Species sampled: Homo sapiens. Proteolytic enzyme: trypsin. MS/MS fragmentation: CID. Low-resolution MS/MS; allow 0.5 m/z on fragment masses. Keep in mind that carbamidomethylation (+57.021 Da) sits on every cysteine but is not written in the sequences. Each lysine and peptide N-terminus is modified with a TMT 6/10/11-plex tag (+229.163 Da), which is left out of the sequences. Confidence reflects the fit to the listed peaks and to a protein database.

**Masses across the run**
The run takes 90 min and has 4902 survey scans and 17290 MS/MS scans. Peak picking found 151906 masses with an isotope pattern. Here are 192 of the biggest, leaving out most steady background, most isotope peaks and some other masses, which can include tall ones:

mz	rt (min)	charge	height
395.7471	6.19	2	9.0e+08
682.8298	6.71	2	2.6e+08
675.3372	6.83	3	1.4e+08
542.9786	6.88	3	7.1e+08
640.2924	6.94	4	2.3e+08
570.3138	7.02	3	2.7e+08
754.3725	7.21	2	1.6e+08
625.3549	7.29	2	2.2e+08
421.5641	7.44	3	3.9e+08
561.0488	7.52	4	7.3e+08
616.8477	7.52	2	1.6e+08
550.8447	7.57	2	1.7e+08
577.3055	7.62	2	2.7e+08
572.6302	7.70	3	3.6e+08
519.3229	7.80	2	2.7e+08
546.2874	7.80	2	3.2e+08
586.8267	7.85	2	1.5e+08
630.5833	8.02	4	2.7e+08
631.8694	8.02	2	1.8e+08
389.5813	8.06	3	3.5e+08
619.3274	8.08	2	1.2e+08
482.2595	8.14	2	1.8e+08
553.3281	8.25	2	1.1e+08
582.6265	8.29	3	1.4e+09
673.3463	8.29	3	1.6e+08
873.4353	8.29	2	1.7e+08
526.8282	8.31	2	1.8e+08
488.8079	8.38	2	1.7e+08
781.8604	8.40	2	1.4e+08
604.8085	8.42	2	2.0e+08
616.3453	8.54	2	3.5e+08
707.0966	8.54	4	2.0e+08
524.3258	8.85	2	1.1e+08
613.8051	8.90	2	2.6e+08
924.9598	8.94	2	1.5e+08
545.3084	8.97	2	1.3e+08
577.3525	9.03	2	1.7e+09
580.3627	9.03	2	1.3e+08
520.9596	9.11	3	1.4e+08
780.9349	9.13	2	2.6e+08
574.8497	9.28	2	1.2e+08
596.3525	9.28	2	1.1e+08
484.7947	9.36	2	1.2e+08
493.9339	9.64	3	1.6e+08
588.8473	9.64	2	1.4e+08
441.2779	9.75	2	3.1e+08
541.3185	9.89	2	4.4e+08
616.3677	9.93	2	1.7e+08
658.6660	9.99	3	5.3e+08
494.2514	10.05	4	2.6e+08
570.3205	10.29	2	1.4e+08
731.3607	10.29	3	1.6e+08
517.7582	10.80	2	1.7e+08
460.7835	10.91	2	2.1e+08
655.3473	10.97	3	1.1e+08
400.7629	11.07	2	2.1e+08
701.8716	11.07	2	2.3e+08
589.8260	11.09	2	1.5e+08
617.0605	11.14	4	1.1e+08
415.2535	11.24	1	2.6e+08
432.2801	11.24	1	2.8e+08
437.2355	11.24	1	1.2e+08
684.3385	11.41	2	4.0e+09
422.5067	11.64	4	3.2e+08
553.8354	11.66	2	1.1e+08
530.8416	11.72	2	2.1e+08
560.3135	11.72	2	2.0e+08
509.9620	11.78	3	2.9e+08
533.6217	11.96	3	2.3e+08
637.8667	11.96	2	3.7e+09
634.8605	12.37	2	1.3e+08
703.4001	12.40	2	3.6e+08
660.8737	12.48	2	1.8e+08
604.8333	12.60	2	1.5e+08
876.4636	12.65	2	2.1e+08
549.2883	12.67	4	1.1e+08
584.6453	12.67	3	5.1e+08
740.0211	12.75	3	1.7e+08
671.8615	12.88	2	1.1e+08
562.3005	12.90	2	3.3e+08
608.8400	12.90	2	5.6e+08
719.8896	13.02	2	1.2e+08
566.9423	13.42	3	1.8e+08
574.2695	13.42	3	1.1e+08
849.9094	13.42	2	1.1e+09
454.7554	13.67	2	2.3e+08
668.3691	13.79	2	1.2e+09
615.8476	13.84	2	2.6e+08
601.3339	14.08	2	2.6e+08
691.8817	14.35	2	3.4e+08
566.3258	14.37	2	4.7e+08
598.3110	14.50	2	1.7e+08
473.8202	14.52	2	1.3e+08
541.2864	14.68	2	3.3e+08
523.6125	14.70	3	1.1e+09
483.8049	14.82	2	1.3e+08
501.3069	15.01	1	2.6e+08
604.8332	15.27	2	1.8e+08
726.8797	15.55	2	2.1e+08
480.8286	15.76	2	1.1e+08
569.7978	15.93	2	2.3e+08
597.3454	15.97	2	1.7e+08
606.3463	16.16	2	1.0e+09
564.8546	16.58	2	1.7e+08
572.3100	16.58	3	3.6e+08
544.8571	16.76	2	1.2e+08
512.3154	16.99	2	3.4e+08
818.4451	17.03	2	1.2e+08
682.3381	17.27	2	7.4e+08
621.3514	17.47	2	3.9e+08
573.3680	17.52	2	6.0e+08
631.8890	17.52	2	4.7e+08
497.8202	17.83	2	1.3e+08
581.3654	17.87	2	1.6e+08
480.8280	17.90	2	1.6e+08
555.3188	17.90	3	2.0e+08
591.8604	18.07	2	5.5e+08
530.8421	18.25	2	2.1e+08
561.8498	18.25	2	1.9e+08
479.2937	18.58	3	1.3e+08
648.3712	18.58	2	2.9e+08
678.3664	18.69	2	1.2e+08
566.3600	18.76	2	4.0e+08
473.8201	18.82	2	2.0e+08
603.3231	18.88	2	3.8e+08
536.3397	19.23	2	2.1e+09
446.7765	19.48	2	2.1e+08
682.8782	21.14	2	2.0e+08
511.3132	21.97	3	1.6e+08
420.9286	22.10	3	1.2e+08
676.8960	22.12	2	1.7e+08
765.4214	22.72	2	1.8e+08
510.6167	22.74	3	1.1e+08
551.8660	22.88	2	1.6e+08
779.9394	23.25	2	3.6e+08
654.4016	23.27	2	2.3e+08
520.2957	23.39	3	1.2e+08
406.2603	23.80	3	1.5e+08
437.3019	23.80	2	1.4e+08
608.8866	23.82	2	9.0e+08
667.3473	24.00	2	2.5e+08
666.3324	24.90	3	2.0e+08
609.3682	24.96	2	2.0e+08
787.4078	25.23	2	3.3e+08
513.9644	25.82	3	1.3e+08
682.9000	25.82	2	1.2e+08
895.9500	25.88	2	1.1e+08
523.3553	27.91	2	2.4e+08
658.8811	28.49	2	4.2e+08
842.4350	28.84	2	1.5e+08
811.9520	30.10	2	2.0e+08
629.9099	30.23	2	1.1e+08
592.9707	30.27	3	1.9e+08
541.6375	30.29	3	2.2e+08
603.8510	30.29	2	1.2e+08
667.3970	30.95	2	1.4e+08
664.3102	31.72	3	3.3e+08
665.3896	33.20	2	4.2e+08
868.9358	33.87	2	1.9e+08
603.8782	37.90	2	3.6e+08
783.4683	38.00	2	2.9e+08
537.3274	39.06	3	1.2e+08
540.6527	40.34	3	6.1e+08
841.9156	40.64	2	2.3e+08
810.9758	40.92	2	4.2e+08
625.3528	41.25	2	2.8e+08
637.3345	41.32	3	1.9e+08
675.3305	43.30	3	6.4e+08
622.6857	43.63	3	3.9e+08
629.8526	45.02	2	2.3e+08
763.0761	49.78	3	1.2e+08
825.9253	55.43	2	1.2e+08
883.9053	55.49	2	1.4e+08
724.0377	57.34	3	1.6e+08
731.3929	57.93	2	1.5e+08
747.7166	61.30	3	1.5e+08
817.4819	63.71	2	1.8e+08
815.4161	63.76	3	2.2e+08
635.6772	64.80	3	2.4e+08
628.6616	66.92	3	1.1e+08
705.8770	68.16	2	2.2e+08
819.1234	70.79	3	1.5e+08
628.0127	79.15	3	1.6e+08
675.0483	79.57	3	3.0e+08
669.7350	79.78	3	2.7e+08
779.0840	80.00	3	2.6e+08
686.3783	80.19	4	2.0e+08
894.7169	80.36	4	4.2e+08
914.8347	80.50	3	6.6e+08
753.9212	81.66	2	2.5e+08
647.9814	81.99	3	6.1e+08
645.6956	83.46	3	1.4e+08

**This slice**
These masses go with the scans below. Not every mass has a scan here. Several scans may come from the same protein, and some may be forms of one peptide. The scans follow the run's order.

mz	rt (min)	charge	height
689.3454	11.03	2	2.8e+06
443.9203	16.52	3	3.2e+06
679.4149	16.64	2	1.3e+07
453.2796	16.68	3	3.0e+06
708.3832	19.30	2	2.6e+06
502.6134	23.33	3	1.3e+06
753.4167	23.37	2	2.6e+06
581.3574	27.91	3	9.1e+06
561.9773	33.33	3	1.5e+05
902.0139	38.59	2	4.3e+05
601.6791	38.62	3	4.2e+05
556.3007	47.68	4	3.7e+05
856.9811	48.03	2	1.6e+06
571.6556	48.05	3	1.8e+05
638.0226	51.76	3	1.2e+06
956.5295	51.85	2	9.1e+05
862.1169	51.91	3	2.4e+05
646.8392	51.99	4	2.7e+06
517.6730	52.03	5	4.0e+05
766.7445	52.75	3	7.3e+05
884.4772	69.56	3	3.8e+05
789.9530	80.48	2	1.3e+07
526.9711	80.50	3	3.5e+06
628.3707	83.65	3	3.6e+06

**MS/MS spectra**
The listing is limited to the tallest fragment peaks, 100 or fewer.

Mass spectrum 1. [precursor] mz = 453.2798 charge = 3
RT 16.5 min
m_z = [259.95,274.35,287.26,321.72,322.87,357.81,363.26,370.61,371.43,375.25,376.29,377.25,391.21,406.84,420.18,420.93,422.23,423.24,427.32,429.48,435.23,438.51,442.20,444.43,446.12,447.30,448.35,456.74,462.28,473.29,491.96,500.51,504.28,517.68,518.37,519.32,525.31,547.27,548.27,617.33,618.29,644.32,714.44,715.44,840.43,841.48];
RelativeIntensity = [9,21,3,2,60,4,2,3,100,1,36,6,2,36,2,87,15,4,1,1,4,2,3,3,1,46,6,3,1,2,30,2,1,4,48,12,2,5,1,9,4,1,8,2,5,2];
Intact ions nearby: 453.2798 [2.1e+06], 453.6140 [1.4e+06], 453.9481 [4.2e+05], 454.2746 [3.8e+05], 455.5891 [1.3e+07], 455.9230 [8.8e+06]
Fragment assignments: y1 376.29; y2 447.30; y3 518.37; y3^2 259.95; y4 617.33; y5 714.44; y5^2 357.81; b1 287.26; b3 547.27; b3^2 274.35; b4 644.32; b4^2 322.87; b5^2 371.43; b6 840.43; b6^2 420.93; b8^2 491.96; a2 422.23; y1 iso1 377.25; y2 iso1 448.35; b3 iso1 548.27; y4 iso1 618.29; y5 iso1 715.44; b6 iso1 841.48
Candidate: GYPPPVAAK - 0.99

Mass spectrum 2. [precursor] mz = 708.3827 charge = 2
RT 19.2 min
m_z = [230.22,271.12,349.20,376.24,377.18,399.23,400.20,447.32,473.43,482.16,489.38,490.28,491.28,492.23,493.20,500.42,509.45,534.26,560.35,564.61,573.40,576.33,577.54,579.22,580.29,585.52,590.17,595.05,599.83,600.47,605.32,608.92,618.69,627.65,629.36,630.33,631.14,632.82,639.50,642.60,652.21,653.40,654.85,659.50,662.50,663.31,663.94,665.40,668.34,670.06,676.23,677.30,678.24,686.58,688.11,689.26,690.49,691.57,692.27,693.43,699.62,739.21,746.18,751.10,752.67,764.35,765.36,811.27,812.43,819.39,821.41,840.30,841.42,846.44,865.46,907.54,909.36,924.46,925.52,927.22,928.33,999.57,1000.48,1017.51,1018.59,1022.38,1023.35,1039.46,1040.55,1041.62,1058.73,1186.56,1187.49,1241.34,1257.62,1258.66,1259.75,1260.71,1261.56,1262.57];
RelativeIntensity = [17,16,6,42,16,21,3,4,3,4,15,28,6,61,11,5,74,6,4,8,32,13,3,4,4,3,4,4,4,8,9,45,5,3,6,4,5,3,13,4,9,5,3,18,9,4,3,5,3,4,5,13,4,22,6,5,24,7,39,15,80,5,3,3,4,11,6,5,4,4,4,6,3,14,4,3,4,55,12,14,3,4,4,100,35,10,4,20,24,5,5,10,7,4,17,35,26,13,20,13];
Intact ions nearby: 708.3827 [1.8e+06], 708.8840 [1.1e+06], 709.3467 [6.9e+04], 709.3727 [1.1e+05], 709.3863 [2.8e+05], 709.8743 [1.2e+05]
Fragment assignments: y1 376.24; y2 489.38; y3 576.33; y4 677.30; y5 764.35; y6 924.46; y7 1039.46; b1 377.18; b2 492.23; b3 652.21; b4 739.21; b5 840.30; b7 1040.55; y6-NH3 907.54; b6-H2O 909.36; a1 349.20; b7-H2O or y7-NH3 1022.38; precursor-H2O^2 699.62; b2 iso1 493.20; b3 iso1 653.40; y4 iso1 678.24; y5 iso1 765.36; b5 iso1 841.42; y6 iso1 925.52; b7 iso1 1041.62
Candidate: FDCSTSIK - 0.99

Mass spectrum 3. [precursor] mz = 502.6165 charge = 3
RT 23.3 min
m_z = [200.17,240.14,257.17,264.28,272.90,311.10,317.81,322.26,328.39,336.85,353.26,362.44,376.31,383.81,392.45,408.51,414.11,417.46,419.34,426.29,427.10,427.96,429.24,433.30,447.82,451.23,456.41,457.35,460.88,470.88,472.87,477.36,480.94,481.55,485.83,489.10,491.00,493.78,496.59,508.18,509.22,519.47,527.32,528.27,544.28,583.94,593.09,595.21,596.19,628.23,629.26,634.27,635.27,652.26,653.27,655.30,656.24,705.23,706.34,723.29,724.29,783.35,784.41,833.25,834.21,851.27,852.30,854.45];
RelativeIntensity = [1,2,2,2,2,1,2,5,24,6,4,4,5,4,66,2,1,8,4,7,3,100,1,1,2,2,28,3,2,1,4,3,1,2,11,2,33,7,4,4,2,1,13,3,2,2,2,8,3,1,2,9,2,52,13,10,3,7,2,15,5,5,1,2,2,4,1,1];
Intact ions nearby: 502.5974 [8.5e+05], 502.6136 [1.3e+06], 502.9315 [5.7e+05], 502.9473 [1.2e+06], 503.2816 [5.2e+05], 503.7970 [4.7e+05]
Fragment assignments: y2 322.26; y4 508.18; y5 595.21; y6 652.26; y7 723.29; y8 851.27; y8^2 426.29; b3 527.32; b4 655.30; b4^2 328.39; b5 783.35; b5^2 392.45; b6^2 427.96; y6-H2O 634.27; b8-H2O^2 491.00; b7^2 or b2 456.41; y5 iso1 596.19; y6 iso1 653.27; b4 iso1 656.24; y7 iso1 724.29; b5 iso1 784.41; y8 iso1 852.30
Candidate: LLAQQAGSGEFR - 0.90

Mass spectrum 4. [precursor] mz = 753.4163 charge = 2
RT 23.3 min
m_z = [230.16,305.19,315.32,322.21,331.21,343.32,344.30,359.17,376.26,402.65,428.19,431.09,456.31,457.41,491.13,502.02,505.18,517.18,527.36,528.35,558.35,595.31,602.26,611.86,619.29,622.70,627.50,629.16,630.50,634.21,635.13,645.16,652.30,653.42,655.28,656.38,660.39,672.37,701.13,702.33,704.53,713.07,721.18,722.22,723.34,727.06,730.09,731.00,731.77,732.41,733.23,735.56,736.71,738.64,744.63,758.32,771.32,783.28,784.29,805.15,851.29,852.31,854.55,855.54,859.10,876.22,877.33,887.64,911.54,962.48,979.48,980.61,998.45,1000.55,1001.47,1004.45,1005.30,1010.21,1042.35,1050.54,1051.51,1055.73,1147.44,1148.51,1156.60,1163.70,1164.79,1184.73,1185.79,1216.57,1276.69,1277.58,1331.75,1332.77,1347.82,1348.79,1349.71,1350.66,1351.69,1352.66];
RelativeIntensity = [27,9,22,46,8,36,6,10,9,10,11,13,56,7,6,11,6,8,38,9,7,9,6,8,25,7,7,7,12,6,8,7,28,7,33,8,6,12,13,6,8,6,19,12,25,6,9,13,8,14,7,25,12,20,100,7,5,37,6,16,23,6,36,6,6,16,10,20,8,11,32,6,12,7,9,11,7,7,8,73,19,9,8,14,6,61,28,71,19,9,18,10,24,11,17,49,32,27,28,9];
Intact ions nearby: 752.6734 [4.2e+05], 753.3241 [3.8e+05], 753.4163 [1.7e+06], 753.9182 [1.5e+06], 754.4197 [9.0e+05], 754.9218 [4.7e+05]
Same neutral mass as scan 3, in a different charge state and at about the same time. Shared peaks include scan 3's b3, b4, y2, y5, y6, y7 and y8.
Fragment assignments: y2 322.21; y5 595.31; y6 652.30; y7 723.34; y8 851.29; y9 979.48; y10 1050.54; y11 1163.70; b1 343.32; b2 456.31; b3 527.36; b4 655.28; b6 854.55; b7 911.54; b9 1055.73; b10 1184.73; b11 1331.75; y2-NH3 305.19; y9-NH3 962.48; a1 315.32; a4 627.50; a10 1156.60; precursor-H2O^2 744.63; b2 iso1 457.41; b3 iso1 528.35; y6 iso1 653.42; b4 iso1 656.38; y8 iso1 852.31; b6 iso1 855.54; y10 iso1 1051.51; y11 iso1 1164.79; b10 iso1 1185.79; b11 iso1 1332.77
Candidate: LLAQQAGSGEFR - 0.99

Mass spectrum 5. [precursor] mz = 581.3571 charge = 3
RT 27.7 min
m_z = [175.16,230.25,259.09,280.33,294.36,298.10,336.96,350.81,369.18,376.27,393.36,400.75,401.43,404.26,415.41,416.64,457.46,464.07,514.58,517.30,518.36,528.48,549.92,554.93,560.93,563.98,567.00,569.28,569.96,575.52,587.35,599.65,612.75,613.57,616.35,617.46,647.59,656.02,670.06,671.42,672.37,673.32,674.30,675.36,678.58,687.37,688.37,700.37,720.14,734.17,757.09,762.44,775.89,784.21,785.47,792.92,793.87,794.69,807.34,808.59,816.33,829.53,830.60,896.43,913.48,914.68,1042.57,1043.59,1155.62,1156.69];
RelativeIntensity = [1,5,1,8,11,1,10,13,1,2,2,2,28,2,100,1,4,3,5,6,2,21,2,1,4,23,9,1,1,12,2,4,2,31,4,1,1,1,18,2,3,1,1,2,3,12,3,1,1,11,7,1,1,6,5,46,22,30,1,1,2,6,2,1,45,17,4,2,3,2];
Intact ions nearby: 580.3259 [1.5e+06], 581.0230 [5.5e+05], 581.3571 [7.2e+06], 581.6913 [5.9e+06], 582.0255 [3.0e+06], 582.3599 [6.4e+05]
Fragment assignments: y4 517.30; y5 616.35; y6 687.37; y7 816.33; y8 913.48; y8^2 457.46; y9 1042.57; y10 1155.62; b1^2 294.36; b2^2 350.81; b3 829.53; b3^2 415.41; b4^2 464.07; b5^2 528.48; b6^2 563.98; b7^2 613.57; b8^2 670.06; b9^2 734.17; a2 672.37; precursor-H2O^3 575.52; y4 iso1 518.36; y5 iso1 617.46; y6 iso1 688.37; b3 iso1 830.60; y8 iso1 914.68; y9 iso1 1043.59; y10 iso1 1156.69
Candidate: KIEPEAVLQTR - 0.99

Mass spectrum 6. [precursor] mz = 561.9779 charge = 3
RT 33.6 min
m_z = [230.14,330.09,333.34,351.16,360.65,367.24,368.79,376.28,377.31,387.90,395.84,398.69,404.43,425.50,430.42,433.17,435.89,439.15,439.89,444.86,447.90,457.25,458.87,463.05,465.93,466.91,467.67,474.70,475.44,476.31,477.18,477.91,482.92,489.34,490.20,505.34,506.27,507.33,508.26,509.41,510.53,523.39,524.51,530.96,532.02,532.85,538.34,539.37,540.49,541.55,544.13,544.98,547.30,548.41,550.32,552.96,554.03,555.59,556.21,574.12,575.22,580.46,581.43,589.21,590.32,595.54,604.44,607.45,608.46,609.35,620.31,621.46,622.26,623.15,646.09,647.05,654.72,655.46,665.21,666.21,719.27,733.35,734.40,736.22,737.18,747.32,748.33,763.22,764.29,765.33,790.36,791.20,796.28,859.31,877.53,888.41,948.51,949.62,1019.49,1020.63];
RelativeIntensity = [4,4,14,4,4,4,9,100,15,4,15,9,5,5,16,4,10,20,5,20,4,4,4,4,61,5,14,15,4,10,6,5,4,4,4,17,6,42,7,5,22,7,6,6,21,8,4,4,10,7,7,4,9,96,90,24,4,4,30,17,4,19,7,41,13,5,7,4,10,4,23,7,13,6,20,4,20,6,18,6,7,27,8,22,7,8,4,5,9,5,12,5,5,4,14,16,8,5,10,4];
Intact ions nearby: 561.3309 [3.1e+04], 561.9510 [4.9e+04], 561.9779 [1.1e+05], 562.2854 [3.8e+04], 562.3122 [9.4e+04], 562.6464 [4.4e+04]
Fragment assignments: y1 376.28; y2 507.33; y3 622.26; y4 736.22; y4^2 368.79; y7^2 476.31; b2 457.25; b3 620.31; b4 733.35; b6 877.53; b7 948.51; b7^2 474.70; b8^2 532.02; b9^2 589.21; b10^2 654.72; y2-NH3 490.20; y4-NH3 719.27; b6-H2O^2 430.42; b7-H2O^2 465.93; b9-H2O^2 580.46; b5 or y5-NH3 790.36; precursor-H2O^3 556.21; y1 iso1 377.31; y2 iso1 508.26; b3 iso1 621.46; y3 iso1 623.15; b4 iso1 734.40; y4 iso1 737.18; b7 iso1 949.62
Candidate: NLYIGSANDMK - 0.99

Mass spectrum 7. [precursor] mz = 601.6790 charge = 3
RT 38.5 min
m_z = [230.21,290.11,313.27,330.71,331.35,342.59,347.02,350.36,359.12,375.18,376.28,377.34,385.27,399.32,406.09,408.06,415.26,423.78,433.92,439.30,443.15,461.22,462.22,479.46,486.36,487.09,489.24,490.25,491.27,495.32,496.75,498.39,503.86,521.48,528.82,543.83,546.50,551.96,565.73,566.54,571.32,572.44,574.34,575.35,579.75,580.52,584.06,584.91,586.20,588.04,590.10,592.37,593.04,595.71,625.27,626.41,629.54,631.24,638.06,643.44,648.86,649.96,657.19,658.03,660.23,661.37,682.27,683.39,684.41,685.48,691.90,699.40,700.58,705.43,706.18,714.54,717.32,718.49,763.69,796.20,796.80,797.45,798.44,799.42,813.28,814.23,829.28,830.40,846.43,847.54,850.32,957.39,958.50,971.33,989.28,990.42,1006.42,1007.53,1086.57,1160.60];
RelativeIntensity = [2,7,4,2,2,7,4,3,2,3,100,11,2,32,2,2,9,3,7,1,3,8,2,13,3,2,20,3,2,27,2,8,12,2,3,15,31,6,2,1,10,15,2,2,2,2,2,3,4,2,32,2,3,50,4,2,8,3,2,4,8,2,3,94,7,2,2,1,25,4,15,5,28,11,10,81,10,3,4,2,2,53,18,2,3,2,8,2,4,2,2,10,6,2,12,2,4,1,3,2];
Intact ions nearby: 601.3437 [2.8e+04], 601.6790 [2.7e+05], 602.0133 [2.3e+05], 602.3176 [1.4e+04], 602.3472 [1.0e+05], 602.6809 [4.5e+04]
Fragment assignments: y1 376.28; y2 489.24; y3 546.50; y5 717.32; y6 846.43; y6^2 423.78; y7 1006.42; y7^2 503.86; b2 443.15; b3 571.32; b4 684.41; b5 797.45; b5^2 399.32; b6 957.39; b6^2 479.46; b7 1086.57; b7^2 543.83; b8^2 572.44; b9^2 629.54; b10^2 658.03; b11^2 714.54; y4-NH3 643.44; y5-H2O 699.40; b11-H2O^2 705.43; precursor-H2O^3 595.71; y1 iso1 377.34; y2 iso1 490.25; b4 iso1 685.48; y5 iso1 718.49; b5 iso1 798.44; y6 iso1 847.54; b6 iso1 958.50; y7 iso1 1007.53
Candidate: NVQLICEGNGLK - 0.99

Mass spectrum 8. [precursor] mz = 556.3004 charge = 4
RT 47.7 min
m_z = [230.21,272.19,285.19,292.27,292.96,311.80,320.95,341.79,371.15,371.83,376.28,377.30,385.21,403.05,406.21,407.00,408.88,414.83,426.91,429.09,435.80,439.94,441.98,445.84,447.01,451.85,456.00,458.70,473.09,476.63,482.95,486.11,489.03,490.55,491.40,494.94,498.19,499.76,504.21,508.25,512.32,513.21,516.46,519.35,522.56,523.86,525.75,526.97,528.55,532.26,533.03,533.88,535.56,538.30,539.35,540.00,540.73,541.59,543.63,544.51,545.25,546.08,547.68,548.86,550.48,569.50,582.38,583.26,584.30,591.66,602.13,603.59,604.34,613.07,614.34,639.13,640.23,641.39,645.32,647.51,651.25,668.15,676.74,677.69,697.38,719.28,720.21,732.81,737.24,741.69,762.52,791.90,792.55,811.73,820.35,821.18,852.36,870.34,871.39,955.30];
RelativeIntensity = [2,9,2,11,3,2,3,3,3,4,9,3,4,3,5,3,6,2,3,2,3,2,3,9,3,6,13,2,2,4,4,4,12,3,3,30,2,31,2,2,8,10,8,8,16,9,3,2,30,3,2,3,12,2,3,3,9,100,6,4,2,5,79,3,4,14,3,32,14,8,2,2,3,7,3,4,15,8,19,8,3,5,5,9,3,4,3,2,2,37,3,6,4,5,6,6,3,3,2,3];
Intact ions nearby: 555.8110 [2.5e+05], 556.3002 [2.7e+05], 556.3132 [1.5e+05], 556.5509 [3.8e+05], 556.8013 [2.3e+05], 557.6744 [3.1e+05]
Fragment assignments: y2 272.19; y3 385.21; y5 583.26; y5^2 292.27; y6 640.23; y9^2 499.76; b2 498.19; b6^2 456.00; b7^2 512.32; b11^2 741.69; b8^2 or b3 569.50; y5 iso1 584.30; y6 iso1 641.39
Candidate: MHALEVLNSQETGPTLPR - 0.99

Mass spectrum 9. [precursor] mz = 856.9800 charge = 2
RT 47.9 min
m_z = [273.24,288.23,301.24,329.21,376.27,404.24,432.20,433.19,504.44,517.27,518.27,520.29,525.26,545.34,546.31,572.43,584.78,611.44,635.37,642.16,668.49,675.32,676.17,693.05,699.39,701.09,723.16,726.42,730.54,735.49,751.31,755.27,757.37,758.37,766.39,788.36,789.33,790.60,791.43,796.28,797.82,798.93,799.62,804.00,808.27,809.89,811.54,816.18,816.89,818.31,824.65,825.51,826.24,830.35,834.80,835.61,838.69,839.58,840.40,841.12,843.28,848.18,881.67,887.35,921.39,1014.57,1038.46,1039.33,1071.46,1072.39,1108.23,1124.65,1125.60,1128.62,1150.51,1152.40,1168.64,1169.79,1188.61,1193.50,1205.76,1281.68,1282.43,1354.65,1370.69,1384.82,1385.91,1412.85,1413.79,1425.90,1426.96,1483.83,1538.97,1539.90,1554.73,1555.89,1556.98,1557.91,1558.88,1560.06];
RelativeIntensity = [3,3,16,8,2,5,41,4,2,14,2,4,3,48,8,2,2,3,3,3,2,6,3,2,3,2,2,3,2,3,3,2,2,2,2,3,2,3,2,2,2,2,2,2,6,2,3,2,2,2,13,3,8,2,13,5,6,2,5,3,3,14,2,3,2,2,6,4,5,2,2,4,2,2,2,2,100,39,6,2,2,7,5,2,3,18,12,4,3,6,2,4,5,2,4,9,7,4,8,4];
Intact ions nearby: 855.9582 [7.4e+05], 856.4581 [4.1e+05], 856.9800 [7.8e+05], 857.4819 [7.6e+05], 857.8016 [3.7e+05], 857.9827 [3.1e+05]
Fragment assignments: y2 288.23; y4 518.27; y11 1168.64; y11^2 584.78; y12 1281.68; y13 1412.85; b1 301.24; b2 432.20; b3 545.34; b5 699.39; b9 1124.65; b12 1425.90; b13 1538.97; a1 273.24; a2 404.24; a3 517.27; precursor-H2O^2 848.18; b2 iso1 433.19; b3 iso1 546.31; b9 iso1 1125.60; y11 iso1 1169.79; y13 iso1 1413.79; b12 iso1 1426.96; b13 iso1 1539.90
Candidate: AMIPGPQTVATEIR - 0.99

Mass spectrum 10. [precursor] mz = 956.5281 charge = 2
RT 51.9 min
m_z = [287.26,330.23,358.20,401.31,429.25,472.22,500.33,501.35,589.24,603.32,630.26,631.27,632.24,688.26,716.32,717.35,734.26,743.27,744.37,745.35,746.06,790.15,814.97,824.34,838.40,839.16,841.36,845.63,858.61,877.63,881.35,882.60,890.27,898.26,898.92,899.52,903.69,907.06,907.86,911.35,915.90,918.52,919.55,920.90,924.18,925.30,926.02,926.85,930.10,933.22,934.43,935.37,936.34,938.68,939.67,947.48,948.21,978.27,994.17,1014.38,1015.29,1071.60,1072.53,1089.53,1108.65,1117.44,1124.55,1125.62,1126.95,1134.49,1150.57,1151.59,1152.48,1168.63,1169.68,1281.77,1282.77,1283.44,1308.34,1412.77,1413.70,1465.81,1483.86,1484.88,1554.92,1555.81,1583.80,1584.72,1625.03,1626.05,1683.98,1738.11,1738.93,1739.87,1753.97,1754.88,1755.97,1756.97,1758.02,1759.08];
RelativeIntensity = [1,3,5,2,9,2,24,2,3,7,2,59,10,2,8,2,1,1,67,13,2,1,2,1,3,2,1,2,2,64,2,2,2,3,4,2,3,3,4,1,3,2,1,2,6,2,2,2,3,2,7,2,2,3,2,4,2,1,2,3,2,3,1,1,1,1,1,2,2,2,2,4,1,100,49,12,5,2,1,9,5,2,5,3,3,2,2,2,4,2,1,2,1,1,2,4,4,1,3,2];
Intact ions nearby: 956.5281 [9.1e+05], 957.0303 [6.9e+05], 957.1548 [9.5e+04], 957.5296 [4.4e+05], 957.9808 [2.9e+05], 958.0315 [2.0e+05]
Against scan 9, this peptide measures about 199.10 Da heavier. Shared peaks include that scan's y11, y12 and y13. Shifted by that mass: that scan's b1 to 500.33 (b4 here), b2 to 631.27 (b5 here), b3 to 744.37 (b6 here).
Fragment assignments: y5 589.24; y10 1071.60; y11 1168.63; y12 1281.77; y13 1412.77; y14 1483.86; y15 1554.92; b2 358.20; b3 429.25; b4 500.33; b5 631.27; b6 744.37; y8-H2O 899.52; y11-H2O 1150.57; y11-NH3 1151.59; a2 330.23; a3 401.31; a5 603.32; b5 iso1 632.24; b6 iso1 745.35; y10 iso1 1072.53; y11-NH3 iso1 1152.48; y11 iso1 1169.68; y12 iso1 1282.77; y13 iso1 1413.70; y14 iso1 1484.88; y15 iso1 1555.81
Candidate: GAAAMIPGPQTVATEIR - 0.99

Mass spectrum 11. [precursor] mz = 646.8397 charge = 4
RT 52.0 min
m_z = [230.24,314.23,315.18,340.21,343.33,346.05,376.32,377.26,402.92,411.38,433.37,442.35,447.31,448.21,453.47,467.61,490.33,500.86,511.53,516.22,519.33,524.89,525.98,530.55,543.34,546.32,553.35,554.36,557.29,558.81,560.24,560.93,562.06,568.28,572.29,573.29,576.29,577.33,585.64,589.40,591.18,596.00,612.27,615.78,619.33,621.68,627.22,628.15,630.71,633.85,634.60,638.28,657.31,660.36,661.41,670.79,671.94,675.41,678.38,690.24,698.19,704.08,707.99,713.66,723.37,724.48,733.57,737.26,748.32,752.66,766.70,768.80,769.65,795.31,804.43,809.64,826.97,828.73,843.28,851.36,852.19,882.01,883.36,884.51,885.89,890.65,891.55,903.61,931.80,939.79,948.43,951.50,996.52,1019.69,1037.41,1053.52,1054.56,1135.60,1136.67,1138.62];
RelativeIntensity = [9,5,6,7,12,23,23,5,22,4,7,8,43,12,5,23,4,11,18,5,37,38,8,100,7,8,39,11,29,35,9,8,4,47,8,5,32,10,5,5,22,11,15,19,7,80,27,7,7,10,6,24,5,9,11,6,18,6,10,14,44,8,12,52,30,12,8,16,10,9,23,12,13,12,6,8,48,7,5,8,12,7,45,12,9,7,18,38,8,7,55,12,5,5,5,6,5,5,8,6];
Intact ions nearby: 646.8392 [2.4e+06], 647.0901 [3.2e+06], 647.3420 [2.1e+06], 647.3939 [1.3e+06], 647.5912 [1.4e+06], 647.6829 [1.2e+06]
Fragment assignments: y1 376.32; y2 447.31; y3 576.29; y4 723.37; y5 883.36; y6 996.52; y7 1053.52; y8^2 596.00; y10^2 733.57; y11^2 768.80; y14^2 948.43; y17^3 748.32; b1 343.33; b3 553.35; b5 804.43; b5^2 402.92; b7^2 524.89; b8^2 560.24; b9^2 633.85; b10^2 698.19; b11^2 766.70; b11^3 511.53; b12^3 530.55; b13^2 851.36; b13^3 568.28; b16^3 713.66; b17^3 737.26; a1 315.18; y1 iso1 377.26; y2 iso1 448.21; b3 iso1 554.36; y3 iso1 577.33; y4 iso1 724.48; y5 iso1 884.51; y7 iso1 1054.56
Candidate: IPLHNEDAFQHGICFEAK - 0.99

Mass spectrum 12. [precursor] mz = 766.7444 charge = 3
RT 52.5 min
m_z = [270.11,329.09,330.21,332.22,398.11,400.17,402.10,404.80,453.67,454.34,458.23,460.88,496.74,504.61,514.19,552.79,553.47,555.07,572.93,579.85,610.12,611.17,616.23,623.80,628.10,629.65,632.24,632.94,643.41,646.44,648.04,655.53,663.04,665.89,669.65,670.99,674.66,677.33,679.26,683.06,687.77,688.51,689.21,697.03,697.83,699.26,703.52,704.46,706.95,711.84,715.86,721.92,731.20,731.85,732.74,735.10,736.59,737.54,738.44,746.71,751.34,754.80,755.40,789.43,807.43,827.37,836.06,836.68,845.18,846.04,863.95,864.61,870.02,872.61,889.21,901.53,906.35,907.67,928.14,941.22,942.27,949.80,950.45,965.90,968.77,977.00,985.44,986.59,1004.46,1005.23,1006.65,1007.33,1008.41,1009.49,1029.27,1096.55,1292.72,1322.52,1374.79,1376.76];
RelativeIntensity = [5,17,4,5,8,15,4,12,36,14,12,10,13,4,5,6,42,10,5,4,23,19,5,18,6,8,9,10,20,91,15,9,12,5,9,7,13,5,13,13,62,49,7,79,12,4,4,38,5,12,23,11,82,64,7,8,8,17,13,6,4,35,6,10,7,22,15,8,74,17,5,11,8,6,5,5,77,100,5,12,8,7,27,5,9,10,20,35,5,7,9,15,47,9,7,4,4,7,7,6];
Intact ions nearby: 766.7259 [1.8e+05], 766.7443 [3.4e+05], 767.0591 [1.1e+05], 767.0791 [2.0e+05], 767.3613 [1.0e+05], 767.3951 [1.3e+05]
Fragment assignments: y3 329.09; y4 400.17; y6 610.12; y9 906.35; y9^2 453.67; y16^2 872.61; y18^2 986.59; b5 807.43; b6^2 460.88; b8^2 553.47; b9^2 646.44; b10^2 697.03; b13^2 845.18; b15^2 950.45; b16^2 985.44; b5-H2O 789.43; b10-H2O 1374.79; b11-H2O^2 736.59; b13-H2O^2 836.06; b15-H2O^2 941.22
Candidate: PIDHDLANWTPAQPLAPGR - 0.99

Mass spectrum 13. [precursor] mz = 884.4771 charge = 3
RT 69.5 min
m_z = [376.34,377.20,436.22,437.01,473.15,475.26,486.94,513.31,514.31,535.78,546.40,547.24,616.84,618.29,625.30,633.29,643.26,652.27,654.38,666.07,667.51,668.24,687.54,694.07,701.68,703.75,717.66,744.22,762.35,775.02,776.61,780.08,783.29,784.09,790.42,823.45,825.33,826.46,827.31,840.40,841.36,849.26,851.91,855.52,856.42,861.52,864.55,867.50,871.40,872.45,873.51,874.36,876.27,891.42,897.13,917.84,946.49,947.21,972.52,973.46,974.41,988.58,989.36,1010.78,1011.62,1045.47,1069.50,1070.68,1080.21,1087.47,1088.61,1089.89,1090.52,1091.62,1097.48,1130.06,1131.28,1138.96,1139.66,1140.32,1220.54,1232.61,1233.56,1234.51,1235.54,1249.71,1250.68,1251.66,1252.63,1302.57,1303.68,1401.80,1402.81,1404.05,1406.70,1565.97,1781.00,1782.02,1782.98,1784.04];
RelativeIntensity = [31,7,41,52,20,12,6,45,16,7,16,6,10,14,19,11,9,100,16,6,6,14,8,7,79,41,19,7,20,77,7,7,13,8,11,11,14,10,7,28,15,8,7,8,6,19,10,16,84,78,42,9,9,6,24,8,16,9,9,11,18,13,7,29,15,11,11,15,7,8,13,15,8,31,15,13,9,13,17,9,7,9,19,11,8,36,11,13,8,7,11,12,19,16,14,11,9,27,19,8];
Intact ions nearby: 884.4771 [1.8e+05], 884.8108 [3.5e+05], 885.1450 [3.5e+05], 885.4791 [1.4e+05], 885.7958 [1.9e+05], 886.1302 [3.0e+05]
Fragment assignments: y1 376.34; y2 475.26; y3 546.40; y6 871.40; y6^2 436.22; y7 972.52; y7^2 486.94; y8 1087.47; b3 513.31; b6 825.33; b7 988.58; b8 1045.47; b10 1302.57; b10^2 652.27; b11 1401.80; b11^2 701.68; b13^2 840.40; b14 1781.00; b14^2 891.42; b19^2 1138.96; y9-H2O 1232.61; y9-NH3 1233.56; b18-H2O^2 1080.21; y1 iso1 377.20; b3 iso1 514.31; y3 iso1 547.24; y9-NH3 iso1 1234.51
Candidate: GLLPSQYGQEVYDTPPMAVK - 0.99

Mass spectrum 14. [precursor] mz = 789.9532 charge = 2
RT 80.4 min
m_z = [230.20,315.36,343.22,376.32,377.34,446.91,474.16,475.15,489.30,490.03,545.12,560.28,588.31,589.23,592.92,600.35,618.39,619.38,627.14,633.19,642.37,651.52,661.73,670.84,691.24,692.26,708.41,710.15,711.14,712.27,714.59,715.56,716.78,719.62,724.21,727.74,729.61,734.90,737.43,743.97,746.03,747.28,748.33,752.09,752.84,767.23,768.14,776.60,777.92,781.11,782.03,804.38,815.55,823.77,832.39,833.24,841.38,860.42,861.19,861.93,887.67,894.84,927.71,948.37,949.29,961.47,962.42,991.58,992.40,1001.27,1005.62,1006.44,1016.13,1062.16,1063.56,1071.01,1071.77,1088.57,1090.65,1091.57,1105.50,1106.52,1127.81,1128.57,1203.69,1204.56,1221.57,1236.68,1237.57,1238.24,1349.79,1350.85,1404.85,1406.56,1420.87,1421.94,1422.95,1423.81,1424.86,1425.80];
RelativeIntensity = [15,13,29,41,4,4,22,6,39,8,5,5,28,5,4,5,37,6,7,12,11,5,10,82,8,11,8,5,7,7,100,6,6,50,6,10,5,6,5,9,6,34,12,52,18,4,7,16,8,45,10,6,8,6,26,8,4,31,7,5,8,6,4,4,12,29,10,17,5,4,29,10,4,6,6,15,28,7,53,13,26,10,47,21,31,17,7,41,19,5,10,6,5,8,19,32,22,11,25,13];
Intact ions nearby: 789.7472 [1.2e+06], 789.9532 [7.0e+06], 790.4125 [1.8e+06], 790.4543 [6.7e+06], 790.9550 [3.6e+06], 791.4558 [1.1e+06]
Fragment assignments: y1 376.32; y2 489.30; y3 618.39; y4 747.28; y5 860.42; y6 991.58; y7 1105.50; y8 1236.68; b1 343.22; b2 474.16; b3 588.31; b5 832.39; b6 961.47; b7 1090.65; b8 1203.69; y3-H2O 600.35; y7-NH3 1088.57; b5-NH3 815.55; a1 315.36; a3 560.28; precursor-H2O^2 781.11; y1 iso1 377.34; b2 iso1 475.15; b3 iso1 589.23; y3 iso1 619.38; y4 iso1 748.33; b5 iso1 833.24; b6 iso1 962.42; y6 iso1 992.40; b7 iso1 1091.57; y7 iso1 1106.52; b8 iso1 1204.56; y8 iso1 1237.57
Candidate: IMNMIEEIK - 0.99

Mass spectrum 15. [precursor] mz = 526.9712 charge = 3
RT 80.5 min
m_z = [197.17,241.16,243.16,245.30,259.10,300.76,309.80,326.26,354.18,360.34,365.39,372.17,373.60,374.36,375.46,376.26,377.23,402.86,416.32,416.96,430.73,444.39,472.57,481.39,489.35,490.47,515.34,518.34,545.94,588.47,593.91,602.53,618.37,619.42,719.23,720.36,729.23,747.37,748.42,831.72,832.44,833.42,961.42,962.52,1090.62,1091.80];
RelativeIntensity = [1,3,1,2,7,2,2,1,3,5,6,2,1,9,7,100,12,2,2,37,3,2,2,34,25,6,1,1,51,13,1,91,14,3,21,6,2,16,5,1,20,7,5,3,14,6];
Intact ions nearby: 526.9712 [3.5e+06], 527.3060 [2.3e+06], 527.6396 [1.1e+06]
The same neutral mass as scan 14, in a different charge state and at about the same time. The peaks in common include scan 14's b3, b5, b6, b7, y1, y2, y3 and y4.
Fragment assignments: y1 376.26; y2 489.35; y3 618.37; y3^2 309.80; y4 747.37; y4^2 374.36; y5^2 430.73; b3 588.47; b4 719.23; b4^2 360.34; b5 832.44; b5^2 416.96; b6 961.42; b6^2 481.39; b7 1090.62; b7^2 545.94; b8^2 602.53; y4-H2O^2 365.39; y1 iso1 377.23; y2 iso1 490.47; y3 iso1 619.42; b4 iso1 720.36; y4 iso1 748.42; b5 iso1 833.42; b6 iso1 962.52; b7 iso1 1091.80
Candidate: IMNMIEEIK - 0.99

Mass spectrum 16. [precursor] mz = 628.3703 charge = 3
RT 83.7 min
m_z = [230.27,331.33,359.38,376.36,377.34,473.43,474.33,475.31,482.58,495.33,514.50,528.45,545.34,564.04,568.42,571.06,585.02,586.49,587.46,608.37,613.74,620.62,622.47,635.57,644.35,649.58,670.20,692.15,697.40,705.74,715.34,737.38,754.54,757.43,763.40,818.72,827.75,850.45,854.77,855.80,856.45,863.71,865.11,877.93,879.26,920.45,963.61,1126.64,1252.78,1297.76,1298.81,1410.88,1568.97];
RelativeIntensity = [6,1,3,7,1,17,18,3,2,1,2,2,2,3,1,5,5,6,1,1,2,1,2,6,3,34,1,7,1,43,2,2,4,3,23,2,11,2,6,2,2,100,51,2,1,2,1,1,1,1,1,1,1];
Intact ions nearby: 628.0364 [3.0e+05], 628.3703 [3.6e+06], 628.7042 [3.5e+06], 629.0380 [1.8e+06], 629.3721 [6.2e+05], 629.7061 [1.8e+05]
Fragment assignments: y1 376.36; y2 473.43; y3 586.49; y5 850.45; y7^2 564.04; y10^2 705.74; y11^2 763.40; b2 474.33; b3 545.34; b4 644.35; b5 757.43; b9 1297.76; b9^2 649.58; b10 1410.88; y1 iso1 377.34; b2 iso1 475.31; y3 iso1 587.46; b9 iso1 1298.81
Candidate: EDAVLYLLEIPK plus a sodium ion in place of a proton (+21.982 Da), site not determined - 0.90

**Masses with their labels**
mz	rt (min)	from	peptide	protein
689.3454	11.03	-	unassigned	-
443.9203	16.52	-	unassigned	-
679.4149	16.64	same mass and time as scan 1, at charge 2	GYPPPVAAK	TJP2
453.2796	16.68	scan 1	GYPPPVAAK	TJP2
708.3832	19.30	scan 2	FDCSTSIK	FRMPD4
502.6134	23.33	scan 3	LLAQQAGSGEFR	CCDC85C
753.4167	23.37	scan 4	LLAQQAGSGEFR	CCDC85C
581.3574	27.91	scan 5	KIEPEAVLQTR	EPB41L1
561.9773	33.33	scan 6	NLYIGSANDMK	FRMPD4
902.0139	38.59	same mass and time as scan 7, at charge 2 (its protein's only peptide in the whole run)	NVQLICEGNGLK	KIFAP3 (rests on one peptide)
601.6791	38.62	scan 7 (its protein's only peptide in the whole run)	NVQLICEGNGLK	KIFAP3 (rests on one peptide)
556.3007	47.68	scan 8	MHALEVLNSQETGPTLPR	ENAH
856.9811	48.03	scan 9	AMIPGPQTVATEIR	EPB41L1
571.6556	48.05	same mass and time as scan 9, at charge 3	AMIPGPQTVATEIR	EPB41L1
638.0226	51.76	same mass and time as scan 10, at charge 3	GAAAMIPGPQTVATEIR	EPB41L1
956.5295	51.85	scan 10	GAAAMIPGPQTVATEIR	EPB41L1
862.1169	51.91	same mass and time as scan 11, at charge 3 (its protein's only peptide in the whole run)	IPLHNEDAFQHGICFEAK	NOS1AP (rests on one peptide)
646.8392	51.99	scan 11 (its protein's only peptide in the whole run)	IPLHNEDAFQHGICFEAK	NOS1AP (rests on one peptide)
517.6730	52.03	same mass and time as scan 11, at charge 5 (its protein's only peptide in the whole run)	IPLHNEDAFQHGICFEAK	NOS1AP (rests on one peptide)
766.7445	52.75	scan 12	PIDHDLANWTPAQPLAPGR	BCAR1
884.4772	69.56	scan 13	GLLPSQYGQEVYDTPPMAVK	BCAR1
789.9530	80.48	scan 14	IMNMIEEIK	BAIAP2L1
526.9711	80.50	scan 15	IMNMIEEIK	BAIAP2L1
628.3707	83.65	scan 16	EDAVLYLLEIPK with a sodium ion in place of a proton (+21.982 Da) (unlocalised)	TJP2

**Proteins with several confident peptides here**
- Scans 1 and 16: 2 peptides of Tight junction protein 2 (TJP2, Q9UDY2). These scans cover residues 569-580 and 1034-1042 of its 1190 residues.
- Scans 2 and 6: 2 peptides of FERM and PDZ domain-containing protein 4 (FRMPD4, Q14CM0). These scans cover residues 220-227 and 687-697 of its 1322 residues.
- Scans 5, 9 and 10: 3 peptides of Band 4.1-like protein 1 (EPB41L1, Q9H4G0). These scans cover residues 710-720 and 765-781 of its 881 residues.
- Scans 12 and 13: 2 peptides of Breast cancer anti-estrogen resistance protein 1 (BCAR1, P56945). These scans cover residues 256-275 and 714-732 of its 870 residues.